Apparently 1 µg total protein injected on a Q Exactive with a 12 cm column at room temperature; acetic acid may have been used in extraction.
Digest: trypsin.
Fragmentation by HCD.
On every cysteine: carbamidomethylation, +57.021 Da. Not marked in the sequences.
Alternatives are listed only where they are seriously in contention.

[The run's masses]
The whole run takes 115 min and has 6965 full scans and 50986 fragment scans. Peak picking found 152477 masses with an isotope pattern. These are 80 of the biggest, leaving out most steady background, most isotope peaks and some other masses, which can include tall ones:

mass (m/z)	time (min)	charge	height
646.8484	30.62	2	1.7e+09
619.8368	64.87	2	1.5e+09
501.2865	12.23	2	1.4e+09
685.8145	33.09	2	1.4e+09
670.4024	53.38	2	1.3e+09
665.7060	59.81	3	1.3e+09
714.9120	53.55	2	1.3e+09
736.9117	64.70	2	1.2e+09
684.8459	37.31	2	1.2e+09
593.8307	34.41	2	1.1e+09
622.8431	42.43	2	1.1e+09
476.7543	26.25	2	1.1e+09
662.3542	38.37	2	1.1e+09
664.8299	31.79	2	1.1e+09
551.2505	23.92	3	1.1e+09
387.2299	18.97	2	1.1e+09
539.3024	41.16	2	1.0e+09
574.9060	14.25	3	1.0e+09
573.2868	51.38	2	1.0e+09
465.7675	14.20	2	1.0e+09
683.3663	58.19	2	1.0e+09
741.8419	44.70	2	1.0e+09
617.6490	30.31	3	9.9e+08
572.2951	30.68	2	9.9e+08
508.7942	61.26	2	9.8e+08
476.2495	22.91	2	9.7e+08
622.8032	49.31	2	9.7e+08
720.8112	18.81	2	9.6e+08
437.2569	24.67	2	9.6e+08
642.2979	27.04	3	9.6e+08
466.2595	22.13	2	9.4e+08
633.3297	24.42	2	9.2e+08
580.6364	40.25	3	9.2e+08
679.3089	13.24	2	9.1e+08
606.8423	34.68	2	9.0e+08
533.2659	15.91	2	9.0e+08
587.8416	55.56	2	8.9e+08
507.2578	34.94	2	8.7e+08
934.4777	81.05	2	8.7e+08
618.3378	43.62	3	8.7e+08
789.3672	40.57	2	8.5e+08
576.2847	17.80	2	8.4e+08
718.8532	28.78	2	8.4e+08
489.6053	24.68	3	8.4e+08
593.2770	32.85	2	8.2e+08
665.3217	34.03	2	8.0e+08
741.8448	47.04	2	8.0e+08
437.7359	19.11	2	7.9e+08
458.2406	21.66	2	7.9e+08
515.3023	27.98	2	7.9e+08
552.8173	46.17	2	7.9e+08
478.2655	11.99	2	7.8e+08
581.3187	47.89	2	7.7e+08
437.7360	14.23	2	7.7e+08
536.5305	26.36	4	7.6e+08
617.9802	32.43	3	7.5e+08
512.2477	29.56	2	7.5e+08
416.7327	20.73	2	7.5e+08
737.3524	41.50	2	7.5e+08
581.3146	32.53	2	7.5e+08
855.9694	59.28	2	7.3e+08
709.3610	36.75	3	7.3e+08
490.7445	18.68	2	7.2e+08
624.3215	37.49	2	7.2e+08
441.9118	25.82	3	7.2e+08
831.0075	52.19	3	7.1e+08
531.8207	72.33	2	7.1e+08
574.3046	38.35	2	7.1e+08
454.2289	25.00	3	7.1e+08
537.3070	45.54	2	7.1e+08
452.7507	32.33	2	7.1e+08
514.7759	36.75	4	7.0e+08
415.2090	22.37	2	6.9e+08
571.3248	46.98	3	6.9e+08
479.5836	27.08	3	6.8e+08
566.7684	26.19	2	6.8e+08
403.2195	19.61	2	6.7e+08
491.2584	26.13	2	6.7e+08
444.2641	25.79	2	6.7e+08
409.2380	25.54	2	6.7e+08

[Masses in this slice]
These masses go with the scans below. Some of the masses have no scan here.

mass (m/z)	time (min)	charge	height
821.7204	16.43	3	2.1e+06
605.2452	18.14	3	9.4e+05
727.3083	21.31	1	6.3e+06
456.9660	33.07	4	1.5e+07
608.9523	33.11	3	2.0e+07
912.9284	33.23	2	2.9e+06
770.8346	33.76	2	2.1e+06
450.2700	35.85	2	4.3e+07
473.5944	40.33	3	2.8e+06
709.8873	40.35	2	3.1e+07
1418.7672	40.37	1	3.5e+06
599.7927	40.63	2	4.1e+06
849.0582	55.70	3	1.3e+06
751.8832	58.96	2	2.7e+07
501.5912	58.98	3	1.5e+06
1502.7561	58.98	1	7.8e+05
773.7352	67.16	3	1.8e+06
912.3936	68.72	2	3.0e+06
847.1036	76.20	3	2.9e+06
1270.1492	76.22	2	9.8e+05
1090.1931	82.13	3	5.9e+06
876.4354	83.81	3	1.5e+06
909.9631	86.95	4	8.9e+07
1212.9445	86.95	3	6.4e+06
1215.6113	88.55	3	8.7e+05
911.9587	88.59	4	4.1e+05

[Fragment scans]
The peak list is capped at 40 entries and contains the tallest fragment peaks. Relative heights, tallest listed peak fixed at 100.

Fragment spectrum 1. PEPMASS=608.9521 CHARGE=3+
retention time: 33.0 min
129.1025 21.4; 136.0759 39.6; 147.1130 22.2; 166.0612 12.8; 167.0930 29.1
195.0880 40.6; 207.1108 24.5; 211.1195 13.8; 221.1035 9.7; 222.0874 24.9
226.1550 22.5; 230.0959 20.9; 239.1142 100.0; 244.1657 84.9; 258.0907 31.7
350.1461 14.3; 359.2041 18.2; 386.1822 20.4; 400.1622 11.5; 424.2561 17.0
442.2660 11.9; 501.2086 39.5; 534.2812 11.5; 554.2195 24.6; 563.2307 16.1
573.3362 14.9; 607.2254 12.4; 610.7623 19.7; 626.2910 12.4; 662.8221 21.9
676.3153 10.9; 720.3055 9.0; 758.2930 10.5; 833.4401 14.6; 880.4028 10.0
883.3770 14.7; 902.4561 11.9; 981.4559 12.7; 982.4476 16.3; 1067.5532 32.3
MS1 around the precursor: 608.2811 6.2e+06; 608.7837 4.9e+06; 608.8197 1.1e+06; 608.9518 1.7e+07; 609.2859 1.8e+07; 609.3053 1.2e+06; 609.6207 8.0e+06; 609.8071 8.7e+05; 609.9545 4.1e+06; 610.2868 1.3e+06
ID: THFDPCPHDLYPTPK [0.99]
Fragment annotation: y1 = 147.1130, y2 = 244.1657, y4 = 442.2660, y7 = 833.4401, y9 = 1067.5532, y9^2+ = 534.2812, y11^2+ = 662.8221, b2 = 239.1142, b3 = 386.1822, b4 = 501.2086, b6 = 758.2930, b9^2+ = 554.2195, b10^2+ = 610.7623, y1-H2O = 129.1025, y2-H2O = 226.1550, y4-H2O = 424.2561, b2-H2O = 221.1035, a2 = 211.1195, PC-CO internal = 230.0959, PC internal = 258.0907, PHD internal = 350.1461, HFD internal = 400.1622, PCPHD internal = 607.2254, PHDLY internal = 626.2910, imm(Y) = 136.0759

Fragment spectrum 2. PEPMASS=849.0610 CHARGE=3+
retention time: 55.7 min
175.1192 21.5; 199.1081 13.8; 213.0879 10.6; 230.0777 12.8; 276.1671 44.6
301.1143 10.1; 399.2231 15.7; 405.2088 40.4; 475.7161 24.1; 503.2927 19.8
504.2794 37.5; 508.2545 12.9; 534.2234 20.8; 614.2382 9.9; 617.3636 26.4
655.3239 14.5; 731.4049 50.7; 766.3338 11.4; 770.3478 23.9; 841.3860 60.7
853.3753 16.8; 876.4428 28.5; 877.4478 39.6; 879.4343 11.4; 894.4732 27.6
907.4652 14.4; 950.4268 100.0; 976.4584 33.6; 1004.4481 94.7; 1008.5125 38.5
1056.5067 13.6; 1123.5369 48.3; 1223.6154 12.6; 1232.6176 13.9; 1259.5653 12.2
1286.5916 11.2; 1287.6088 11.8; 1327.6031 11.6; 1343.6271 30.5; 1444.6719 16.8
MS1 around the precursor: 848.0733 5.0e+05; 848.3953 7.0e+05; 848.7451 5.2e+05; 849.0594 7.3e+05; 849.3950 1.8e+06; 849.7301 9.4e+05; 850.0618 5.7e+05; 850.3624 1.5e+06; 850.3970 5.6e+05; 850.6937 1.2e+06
ID: GLEAHFDAYPTGYDNYNLVETR [0.99]
Fragment annotation: y1 = 175.1192, y2 = 276.1671, y3 = 405.2088, y4 = 504.2794, y5 = 617.3636, y6 = 731.4049, y7 = 894.4732, y8 = 1008.5125, y9 = 1123.5369, y10 = 1286.5916, y11 = 1343.6271, y12 = 1444.6719, b5 = 508.2545, b6 = 655.3239, b7 = 770.3478, b8 = 841.3860, b9 = 1004.4481, b12 = 1259.5653, y7-NH3 = 877.4478, a9 = 976.4584, PT internal = 199.1081, DN internal = 230.0777, PTGYD internal = 534.2234

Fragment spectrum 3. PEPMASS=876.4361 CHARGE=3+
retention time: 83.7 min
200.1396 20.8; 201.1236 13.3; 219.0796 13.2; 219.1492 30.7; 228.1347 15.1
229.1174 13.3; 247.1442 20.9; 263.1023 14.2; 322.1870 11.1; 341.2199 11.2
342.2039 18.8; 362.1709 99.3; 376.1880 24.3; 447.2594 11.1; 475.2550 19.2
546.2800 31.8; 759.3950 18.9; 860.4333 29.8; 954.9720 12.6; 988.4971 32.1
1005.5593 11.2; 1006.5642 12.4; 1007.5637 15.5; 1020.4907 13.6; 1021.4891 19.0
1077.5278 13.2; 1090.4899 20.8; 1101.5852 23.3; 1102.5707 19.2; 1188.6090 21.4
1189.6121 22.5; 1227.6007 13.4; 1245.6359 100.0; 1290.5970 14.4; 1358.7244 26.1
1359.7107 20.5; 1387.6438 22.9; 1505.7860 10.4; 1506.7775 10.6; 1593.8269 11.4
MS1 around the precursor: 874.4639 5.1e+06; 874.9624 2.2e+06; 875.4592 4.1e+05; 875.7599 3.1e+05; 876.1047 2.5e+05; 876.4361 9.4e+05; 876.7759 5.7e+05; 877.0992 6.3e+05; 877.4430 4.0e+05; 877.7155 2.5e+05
ID: VFDLLMNDSSFIGSLQTNVSHFR [0.99]
Fragment annotation: y2 = 322.1870, y4 = 546.2800, y6 = 759.3950, y7 = 860.4333, y8 = 988.4971, y9 = 1101.5852, y10 = 1188.6090, y11 = 1245.6359, y12 = 1358.7244, y13 = 1505.7860, y17^2+ = 954.9720, y18^2+ = 1020.4907, b2 = 247.1442, b3 = 362.1709, b4 = 475.2550, a2 = 219.1492, a4 = 447.2594, SL internal = 201.1236, DL internal = 229.1174, FD internal = 263.1023, DLL internal = 342.2039, FDL internal = 376.1880, y10 iso1 = 1189.6121, y13 iso1 = 1506.7775

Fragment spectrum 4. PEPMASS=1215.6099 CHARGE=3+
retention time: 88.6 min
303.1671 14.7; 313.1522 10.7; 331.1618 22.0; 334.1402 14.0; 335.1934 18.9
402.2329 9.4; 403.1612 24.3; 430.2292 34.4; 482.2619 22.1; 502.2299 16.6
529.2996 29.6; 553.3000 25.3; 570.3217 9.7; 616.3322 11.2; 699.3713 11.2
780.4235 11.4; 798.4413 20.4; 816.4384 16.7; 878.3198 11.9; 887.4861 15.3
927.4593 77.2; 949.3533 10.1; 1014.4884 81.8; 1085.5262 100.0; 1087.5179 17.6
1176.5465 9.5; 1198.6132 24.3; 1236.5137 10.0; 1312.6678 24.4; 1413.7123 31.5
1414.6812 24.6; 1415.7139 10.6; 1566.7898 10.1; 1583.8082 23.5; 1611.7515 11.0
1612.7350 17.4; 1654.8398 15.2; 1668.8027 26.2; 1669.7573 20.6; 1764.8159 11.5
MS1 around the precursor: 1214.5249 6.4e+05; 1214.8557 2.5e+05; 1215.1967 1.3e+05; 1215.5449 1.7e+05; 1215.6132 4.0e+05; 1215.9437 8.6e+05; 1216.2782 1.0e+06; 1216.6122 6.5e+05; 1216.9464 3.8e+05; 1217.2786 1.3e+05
ID: SSGVVVSTVAFDQDGDEALLAGLTNIASPNYAFTSK [0.99]
Fragment annotation: y3 = 335.1934, y4 = 482.2619, y5 = 553.3000, y8 = 927.4593, y9 = 1014.4884, y10 = 1085.5262, y11 = 1198.6132, y12 = 1312.6678, y13 = 1413.7123, y15 = 1583.8082, y16 = 1654.8398, b4 = 331.1618, b5 = 430.2292, b6 = 529.2996, b7 = 616.3322, b10 = 887.4861, y15-NH3 = 1566.7898, b4-H2O = 313.1522, b8-H2O = 699.3713, b9-H2O = 798.4413, a4 = 303.1671, a5 = 402.2329, AFD internal = 334.1402

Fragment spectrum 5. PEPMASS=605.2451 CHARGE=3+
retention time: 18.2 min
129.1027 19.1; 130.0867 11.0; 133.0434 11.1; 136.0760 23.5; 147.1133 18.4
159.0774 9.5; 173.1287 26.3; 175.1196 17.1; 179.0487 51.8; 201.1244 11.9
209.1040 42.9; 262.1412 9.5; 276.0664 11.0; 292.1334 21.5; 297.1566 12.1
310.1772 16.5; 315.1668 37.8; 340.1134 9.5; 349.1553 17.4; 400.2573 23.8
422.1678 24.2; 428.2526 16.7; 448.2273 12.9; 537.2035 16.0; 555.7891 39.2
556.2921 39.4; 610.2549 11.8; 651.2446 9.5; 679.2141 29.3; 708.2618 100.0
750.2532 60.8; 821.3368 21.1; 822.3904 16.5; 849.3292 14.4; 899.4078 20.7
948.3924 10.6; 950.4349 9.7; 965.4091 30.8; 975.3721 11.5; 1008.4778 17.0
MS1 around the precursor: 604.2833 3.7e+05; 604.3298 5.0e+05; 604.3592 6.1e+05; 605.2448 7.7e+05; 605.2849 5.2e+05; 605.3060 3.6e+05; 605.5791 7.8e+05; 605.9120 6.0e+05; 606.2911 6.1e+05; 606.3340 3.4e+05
ID: KCDCDAVGSLGNDCDK [0.99]
Fragment annotation: y1 = 147.1133, y2 = 262.1412, y3 = 422.1678, y4 = 537.2035, y5 = 651.2446, y6 = 708.2618, y7 = 821.3368, y9 = 965.4091, b5 = 679.2141, b5^2+ = 340.1134, b6 = 750.2532, b7 = 849.3292, y1-H2O = 129.1027, y1-NH3 = 130.0867, b9-H2O = 975.3721, SL-CO internal = 173.1287, SL internal = 201.1244, CD internal = 276.0664, AVGS internal = 315.1668, imm(C(cam)) = 133.0434

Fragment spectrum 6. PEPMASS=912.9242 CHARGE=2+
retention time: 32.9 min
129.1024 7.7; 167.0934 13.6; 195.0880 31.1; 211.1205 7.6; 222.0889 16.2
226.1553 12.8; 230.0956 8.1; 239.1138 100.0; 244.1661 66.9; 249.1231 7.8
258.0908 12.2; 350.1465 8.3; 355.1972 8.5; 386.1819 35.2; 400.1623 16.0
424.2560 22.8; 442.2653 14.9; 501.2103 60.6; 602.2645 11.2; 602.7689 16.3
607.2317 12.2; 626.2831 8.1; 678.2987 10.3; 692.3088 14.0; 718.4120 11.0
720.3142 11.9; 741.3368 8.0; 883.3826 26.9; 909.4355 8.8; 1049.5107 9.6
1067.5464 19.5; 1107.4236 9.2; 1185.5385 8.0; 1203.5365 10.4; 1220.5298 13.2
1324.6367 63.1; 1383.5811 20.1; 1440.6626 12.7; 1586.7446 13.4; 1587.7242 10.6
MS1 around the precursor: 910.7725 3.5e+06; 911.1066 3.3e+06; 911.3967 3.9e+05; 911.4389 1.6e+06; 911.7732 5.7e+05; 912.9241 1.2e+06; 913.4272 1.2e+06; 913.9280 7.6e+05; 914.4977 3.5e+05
Same neutral mass as scan 1, at another charge and at about the same time. Shared peaks include scan 1's b2, b3, b4, y2, y4 and y9.
ID: THFDPCPHDLYPTPK [0.99]
Fragment annotation: y2 = 244.1661, y4 = 442.2653, y6 = 718.4120, y9 = 1067.5464, y11 = 1324.6367, y13 = 1586.7446, b2 = 239.1138, b3 = 386.1819, b4 = 501.2103, b9 = 1107.4236, b10 = 1220.5298, b11 = 1383.5811, y1-H2O = 129.1024, y2-H2O = 226.1553, y4-H2O = 424.2560, a2 = 211.1205, PC-CO internal = 230.0956, PC internal = 258.0908, PHD internal = 350.1465, HFD internal = 400.1623, PCPHD internal = 607.2317, PCPHDL internal = 720.3142

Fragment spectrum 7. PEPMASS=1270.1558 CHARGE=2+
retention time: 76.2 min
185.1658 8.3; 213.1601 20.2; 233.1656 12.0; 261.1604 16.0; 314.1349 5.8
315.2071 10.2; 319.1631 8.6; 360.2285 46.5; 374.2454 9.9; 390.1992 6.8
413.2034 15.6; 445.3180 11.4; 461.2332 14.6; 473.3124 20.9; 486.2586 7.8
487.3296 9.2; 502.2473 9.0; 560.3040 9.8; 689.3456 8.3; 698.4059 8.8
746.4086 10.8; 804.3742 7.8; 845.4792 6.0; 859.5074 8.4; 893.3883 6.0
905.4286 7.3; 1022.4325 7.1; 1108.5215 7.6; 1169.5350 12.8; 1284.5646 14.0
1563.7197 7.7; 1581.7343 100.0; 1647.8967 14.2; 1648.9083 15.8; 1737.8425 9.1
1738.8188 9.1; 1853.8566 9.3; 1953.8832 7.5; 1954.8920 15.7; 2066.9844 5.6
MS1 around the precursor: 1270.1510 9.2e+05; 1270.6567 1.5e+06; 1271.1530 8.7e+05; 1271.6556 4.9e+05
ID: VLFILTDGVPTVDTYTDEVAAGDK [0.90]
Fragment annotation: y3 = 319.1631, y4 = 390.1992, y5 = 461.2332, y6 = 560.3040, y7 = 689.3456, y8 = 804.3742, y9 = 905.4286, y11 = 1169.5350, y12 = 1284.5646, y15 = 1581.7343, y17 = 1737.8425, y19 = 1953.8832, y20 = 2066.9844, b2 = 213.1601, b3 = 360.2285, b4 = 473.3124, y15-H2O = 1563.7197, a2 = 185.1658, a4 = 445.3180, LF-CO internal = 233.1656, LF internal = 261.1604, LFI internal = 374.2454, PTVD internal = 413.2034, LFIL internal = 487.3296, y19 iso1 = 1954.8920

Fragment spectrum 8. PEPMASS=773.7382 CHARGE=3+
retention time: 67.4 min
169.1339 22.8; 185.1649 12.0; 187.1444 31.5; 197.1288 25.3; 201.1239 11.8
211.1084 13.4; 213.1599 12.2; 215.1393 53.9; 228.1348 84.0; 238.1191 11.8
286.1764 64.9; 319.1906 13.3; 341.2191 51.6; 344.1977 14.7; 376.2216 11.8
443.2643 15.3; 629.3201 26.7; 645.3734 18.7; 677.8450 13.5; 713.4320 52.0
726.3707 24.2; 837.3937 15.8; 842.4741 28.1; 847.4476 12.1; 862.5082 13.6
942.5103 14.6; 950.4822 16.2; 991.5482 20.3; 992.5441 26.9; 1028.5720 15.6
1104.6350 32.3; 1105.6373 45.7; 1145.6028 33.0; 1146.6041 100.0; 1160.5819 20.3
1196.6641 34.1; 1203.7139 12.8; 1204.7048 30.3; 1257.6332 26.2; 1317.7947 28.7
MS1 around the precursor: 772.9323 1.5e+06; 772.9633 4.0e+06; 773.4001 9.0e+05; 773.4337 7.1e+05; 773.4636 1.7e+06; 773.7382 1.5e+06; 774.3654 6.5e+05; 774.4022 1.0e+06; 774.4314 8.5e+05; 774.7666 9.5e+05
ID: ETPVFVPPPPPPTDAMPYLPR picked at isotope +1 [0.90]
Fragment annotation: y5 = 645.3734, y7 = 847.4476, y10 = 1160.5819, y11 = 1257.6332, y11^2+ = 629.3201, y12^2+ = 677.8450, y13^2+ = 726.3707

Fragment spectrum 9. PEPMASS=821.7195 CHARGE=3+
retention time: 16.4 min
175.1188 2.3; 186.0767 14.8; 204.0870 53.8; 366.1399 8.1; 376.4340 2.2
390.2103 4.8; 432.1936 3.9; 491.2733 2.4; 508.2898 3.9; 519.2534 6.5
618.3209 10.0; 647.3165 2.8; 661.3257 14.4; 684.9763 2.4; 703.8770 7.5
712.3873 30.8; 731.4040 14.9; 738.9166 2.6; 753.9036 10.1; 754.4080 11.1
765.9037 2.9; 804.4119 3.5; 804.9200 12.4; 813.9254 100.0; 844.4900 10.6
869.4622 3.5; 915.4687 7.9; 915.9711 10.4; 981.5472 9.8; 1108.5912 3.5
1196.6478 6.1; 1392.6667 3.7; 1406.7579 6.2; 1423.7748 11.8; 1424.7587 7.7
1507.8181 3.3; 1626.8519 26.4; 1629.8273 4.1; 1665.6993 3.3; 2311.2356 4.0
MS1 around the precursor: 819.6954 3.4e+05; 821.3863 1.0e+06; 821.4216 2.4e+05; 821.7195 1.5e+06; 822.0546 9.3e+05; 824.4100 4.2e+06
ID: INNTHIIVEQSR with an N-glycan of about 1038 Da, composition not settled, taking the precursor as the M+1 isotope peak [0.90]
Fragment annotation: y1 = 175.1188, y3 = 390.2103, y4 = 519.2534, y5 = 618.3209, y6 = 731.4040, y7 = 844.4900, y8 = 981.5472, y8^2+ = 491.2733, y10 = 1196.6478, ox HexNAc-H2O = 186.0767, ox HexNAc = 204.0870, ox HexHexNAc = 366.1399, Y0^2+ = 712.3873, Y1^2+ = 813.9254, Y2^2+ = 915.4687, Y0 = 1423.7748, Y1 = 1626.8519, Y2^2+ iso1 = 915.9711

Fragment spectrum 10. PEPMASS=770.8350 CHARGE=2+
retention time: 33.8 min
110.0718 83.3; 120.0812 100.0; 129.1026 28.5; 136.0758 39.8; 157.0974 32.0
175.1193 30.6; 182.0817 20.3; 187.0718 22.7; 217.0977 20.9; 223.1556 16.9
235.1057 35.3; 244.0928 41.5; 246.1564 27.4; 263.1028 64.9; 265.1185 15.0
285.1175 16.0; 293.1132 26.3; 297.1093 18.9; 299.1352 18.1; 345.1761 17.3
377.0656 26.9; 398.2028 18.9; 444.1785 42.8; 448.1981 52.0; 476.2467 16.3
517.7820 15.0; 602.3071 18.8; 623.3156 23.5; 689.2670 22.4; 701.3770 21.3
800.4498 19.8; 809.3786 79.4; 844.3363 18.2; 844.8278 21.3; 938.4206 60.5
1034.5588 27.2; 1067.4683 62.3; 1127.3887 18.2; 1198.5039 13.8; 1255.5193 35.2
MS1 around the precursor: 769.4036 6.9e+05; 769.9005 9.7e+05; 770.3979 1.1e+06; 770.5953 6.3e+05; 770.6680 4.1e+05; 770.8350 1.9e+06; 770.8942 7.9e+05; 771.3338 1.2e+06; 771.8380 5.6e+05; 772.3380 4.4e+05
ID: VGEGMEEGEFTEAR [0.99]
Fragment annotation: y1 = 175.1193, y2 = 246.1564, y4 = 476.2467, y5 = 623.3156, y7 = 809.3786, y8 = 938.4206, y9 = 1067.4683, y10 = 1198.5039, y11 = 1255.5193, b2 = 157.0974, a2 = 129.1026, GEG internal = 244.0928, imm(F) = 120.0812

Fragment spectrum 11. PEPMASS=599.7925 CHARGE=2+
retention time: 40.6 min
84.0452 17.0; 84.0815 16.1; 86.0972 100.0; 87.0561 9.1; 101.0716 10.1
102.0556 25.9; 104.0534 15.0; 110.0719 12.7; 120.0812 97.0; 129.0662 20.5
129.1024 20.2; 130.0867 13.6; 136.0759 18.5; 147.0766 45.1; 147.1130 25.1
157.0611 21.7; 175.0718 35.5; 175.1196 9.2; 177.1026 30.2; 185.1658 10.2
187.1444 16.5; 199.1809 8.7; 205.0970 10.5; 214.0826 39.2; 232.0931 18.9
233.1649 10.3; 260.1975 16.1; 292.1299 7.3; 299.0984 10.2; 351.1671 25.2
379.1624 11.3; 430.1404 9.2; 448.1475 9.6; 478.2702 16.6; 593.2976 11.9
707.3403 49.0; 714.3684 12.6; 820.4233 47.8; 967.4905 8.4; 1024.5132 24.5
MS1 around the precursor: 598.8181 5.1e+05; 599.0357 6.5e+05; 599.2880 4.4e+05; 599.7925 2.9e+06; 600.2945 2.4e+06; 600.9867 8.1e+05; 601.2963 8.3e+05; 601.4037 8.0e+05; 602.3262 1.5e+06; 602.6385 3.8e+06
ID: SSGFINDSMIK [0.99]
Fragment annotation: y1 = 147.1130, y2 = 260.1975, y4 = 478.2702, y5 = 593.2976, y6 = 707.3403, y7 = 820.4233, y8 = 967.4905, y9 = 1024.5132, b2 = 175.0718, b3 = 232.0931, b4 = 379.1624, y1-H2O = 129.1024, y1-NH3 = 130.0867, b2-H2O = 157.0611, b3-H2O = 214.0826, a2 = 147.0766, a4 = 351.1671, GF-CO internal = 177.1026, GF internal = 205.0970, SGF internal = 292.1299, NDSM internal = 448.1475, imm(K-NH3) = 84.0815, imm(L/I) = 86.0972, imm(N) = 87.0561, imm(M) = 104.0534, imm(F) = 120.0812

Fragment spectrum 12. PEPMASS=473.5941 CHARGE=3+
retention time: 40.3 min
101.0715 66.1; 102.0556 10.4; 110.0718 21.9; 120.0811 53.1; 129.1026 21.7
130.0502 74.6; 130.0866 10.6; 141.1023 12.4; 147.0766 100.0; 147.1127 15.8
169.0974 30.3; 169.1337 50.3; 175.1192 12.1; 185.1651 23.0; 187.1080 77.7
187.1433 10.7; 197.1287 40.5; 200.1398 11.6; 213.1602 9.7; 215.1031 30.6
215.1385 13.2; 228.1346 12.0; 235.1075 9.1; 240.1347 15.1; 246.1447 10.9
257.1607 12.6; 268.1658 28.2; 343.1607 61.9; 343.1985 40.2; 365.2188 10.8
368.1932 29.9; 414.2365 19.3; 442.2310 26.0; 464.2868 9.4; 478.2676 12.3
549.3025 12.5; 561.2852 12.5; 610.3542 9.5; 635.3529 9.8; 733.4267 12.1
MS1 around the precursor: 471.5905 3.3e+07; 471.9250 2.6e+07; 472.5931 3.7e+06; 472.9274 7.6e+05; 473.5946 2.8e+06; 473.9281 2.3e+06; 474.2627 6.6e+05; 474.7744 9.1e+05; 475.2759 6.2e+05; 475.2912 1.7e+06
ID: DVQVPAAQPVAPVQ [0.99]
Fragment annotation: y1 = 147.0766, y2 = 246.1447, y3 = 343.1985, y4 = 414.2365, y6 = 610.3542, b2 = 215.1031, b3 = 343.1607, b4 = 442.2310, y1-NH3 = 130.0502, y2-H2O = 228.1346, a2 = 187.1080, PA-CO internal = 141.1023, PA internal = 169.0974, VP-CO internal = 169.1337, VP internal = 197.1287, PAA internal = 240.1347, VPA internal = 268.1658, PVAP internal = 365.2188, PAAQ internal = 368.1932, PVAPV internal = 464.2868, imm(Q) = 101.0715

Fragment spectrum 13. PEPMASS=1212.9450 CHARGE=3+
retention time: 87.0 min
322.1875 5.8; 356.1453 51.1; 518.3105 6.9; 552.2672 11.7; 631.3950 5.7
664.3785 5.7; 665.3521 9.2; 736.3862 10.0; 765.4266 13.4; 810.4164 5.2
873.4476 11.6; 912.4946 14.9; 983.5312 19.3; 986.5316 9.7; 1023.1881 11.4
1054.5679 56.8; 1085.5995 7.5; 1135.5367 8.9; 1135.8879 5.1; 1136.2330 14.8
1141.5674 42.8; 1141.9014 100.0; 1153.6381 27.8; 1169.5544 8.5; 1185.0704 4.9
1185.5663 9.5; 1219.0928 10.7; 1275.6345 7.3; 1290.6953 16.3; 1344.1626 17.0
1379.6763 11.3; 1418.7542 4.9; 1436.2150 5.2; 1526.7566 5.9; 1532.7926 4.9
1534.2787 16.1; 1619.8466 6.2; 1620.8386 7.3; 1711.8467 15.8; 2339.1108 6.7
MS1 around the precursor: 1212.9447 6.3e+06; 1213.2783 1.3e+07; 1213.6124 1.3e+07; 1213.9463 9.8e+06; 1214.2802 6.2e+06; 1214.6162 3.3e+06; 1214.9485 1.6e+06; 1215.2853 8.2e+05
ID: TIPEEPVLAHIVSQMENESNQHVAAFTYNVLR [0.99]
Fragment annotation: y5 = 664.3785, y6 = 765.4266, y7 = 912.4946, y8 = 983.5312, y9 = 1054.5679, y10 = 1153.6381, y11 = 1290.6953, y12 = 1418.7542, y13 = 1532.7926, y14 = 1619.8466, y14^2+ = 810.4164, y20^2+ = 1169.5544, y21^2+ = 1219.0928, y22^2+ = 1275.6345, y23^2+ = 1344.1626, y24^2+ = 1379.6763, y25^2+ = 1436.2150, y27^2+ = 1534.2787, y30^2+ = 1711.8467, y30^3+ = 1141.5674, b5-H2O = 552.2672, LAH internal = 322.1875, PEE internal = 356.1453, PVLAH internal = 518.3105, PVLAHI internal = 631.3950, PEEPVL internal = 665.3521, y30^3+ iso1 = 1141.9014, y14 iso1 = 1620.8386

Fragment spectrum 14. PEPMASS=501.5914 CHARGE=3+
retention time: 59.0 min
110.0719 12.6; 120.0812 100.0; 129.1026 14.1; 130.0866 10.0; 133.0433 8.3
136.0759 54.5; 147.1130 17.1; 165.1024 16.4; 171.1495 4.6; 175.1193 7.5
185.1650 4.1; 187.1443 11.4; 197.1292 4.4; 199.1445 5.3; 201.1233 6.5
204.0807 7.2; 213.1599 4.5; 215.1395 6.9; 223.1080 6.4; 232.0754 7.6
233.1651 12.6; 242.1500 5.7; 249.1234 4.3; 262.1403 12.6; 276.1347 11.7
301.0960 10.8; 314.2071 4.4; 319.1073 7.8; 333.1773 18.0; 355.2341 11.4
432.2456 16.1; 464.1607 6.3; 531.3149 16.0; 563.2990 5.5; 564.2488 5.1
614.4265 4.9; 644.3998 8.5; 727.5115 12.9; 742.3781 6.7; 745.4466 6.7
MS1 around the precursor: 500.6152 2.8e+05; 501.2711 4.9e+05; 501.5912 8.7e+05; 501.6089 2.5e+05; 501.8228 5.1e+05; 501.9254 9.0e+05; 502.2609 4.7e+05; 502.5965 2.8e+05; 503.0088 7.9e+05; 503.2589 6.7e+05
ID: CASYLYTLVVADK [0.99]
Fragment annotation: y1 = 147.1130, y2 = 262.1403, y3 = 333.1773, y4 = 432.2456, y5 = 531.3149, y6 = 644.3998, y7 = 745.4466, b2 = 232.0754, b3 = 319.1073, y1-H2O = 129.1026, y1-NH3 = 130.0866, b3-H2O = 301.0960, b4-H2O = 464.1607, a1 = 133.0433, a2 = 204.0807, VV-CO internal = 171.1495, LV-CO internal = 185.1650, TL-CO internal = 187.1443, TL-H2O internal = 197.1292, VV internal = 199.1445, LV internal = 213.1599, TL internal = 215.1395, TLV internal = 314.2071, imm(Y) = 136.0759

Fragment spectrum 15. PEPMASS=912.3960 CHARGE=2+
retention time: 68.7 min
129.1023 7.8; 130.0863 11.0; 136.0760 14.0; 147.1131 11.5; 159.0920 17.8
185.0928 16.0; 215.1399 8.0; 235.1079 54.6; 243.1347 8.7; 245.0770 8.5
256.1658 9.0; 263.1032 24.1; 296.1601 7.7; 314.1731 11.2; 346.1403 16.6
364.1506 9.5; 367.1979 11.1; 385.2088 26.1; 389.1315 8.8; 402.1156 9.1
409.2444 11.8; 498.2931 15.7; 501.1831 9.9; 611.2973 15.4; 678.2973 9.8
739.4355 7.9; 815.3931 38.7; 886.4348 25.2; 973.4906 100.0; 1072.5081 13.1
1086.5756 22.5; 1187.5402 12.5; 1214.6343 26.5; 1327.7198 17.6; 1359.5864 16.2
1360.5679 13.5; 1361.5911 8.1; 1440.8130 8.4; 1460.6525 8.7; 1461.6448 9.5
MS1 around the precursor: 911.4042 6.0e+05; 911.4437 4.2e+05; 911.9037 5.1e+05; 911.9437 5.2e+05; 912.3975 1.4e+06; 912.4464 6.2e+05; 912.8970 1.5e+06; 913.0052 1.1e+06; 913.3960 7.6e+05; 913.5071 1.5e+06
ID: DFTTGDDWAGFSDYVK [0.99]
Fragment annotation: y1 = 147.1131, y3 = 409.2444, y7 = 815.3931, y8 = 886.4348, y9 = 1072.5081, y10 = 1187.5402, y12 = 1359.5864, b2 = 263.1032, b3 = 364.1506, y1-H2O = 129.1023, y1-NH3 = 130.0863, b3-H2O = 346.1403, a2 = 235.1079, TGDD internal = 389.1315, imm(Y) = 136.0760, imm(W) = 159.0920
Likely interfering peptide: EIAALLQIPVVAGTCNR [z=2] - b2 = 243.1347, b3 = 314.1731, b4 = 385.2088, b5 = 498.2931, y6 = 678.2973, b7 = 739.4355, y9 = 973.4906, y10 = 1086.5756, y11 = 1214.6343, y12 = 1327.7198

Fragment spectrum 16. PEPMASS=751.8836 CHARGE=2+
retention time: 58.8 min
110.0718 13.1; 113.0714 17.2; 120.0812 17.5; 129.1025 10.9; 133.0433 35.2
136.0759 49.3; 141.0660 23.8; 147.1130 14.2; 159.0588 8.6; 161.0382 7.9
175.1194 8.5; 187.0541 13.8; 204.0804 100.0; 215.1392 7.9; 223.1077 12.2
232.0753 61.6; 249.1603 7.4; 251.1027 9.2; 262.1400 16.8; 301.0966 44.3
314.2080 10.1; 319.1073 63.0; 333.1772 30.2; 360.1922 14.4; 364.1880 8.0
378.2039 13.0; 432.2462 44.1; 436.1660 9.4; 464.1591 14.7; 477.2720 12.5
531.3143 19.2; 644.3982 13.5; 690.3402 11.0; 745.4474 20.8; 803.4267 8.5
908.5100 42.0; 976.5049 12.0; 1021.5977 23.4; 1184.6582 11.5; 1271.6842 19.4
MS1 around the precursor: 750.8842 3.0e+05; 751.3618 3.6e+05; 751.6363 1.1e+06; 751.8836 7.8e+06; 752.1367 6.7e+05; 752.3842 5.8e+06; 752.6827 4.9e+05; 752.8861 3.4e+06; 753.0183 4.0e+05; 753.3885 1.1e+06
Same neutral mass as scan 14, at another charge and at about the same time. The peaks in common include that scan's b3, y1, y2, y3, y4, y5, y6 and y7.
ID: CASYLYTLVVADK [0.99]
Fragment annotation: y1 = 147.1130, y2 = 262.1400, y3 = 333.1772, y4 = 432.2462, y5 = 531.3143, y6 = 644.3982, y7 = 745.4474, y8 = 908.5100, y9 = 1021.5977, y10 = 1184.6582, y11 = 1271.6842, b2 = 232.0753, b3 = 319.1073, y1-H2O = 129.1025, b3-H2O = 301.0966, b4-H2O = 464.1591, a1 = 133.0433, a2 = 204.0804, TL internal = 215.1392, SY-CO internal = 223.1077, SY internal = 251.1027, TLV internal = 314.2080, LYT-H2O internal = 360.1922, SYL internal = 364.1880, LYT internal = 378.2039, YTLV internal = 477.2720, imm(Y) = 136.0759

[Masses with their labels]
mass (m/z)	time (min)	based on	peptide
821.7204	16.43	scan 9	INNTHIIVEQSR plus an N-glycan near 1038 Da; its composition is open, taking the precursor as the M+1 isotope peak
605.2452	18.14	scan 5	KCDCDAVGSLGNDCDK
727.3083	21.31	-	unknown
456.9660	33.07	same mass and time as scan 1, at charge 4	THFDPCPHDLYPTPK
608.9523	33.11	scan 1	THFDPCPHDLYPTPK
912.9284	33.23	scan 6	THFDPCPHDLYPTPK
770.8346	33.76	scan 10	VGEGMEEGEFTEAR
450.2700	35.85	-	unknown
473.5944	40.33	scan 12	DVQVPAAQPVAPVQ
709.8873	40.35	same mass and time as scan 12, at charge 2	DVQVPAAQPVAPVQ
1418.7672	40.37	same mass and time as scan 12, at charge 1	DVQVPAAQPVAPVQ
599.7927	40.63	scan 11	SSGFINDSMIK
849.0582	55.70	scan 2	GLEAHFDAYPTGYDNYNLVETR
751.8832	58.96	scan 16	CASYLYTLVVADK
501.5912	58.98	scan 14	CASYLYTLVVADK
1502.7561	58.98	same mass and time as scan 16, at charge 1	CASYLYTLVVADK
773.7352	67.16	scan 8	ETPVFVPPPPPPTDAMPYLPR picked at isotope +1
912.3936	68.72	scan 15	DFTTGDDWAGFSDYVK
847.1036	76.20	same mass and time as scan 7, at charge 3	VLFILTDGVPTVDTYTDEVAAGDK
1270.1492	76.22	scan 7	VLFILTDGVPTVDTYTDEVAAGDK
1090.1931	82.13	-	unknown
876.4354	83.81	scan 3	VFDLLMNDSSFIGSLQTNVSHFR
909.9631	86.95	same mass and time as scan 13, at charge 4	TIPEEPVLAHIVSQMENESNQHVAAFTYNVLR
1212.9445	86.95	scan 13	TIPEEPVLAHIVSQMENESNQHVAAFTYNVLR
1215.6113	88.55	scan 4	SSGVVVSTVAFDQDGDEALLAGLTNIASPNYAFTSK
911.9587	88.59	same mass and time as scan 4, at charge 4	SSGVVVSTVAFDQDGDEALLAGLTNIASPNYAFTSK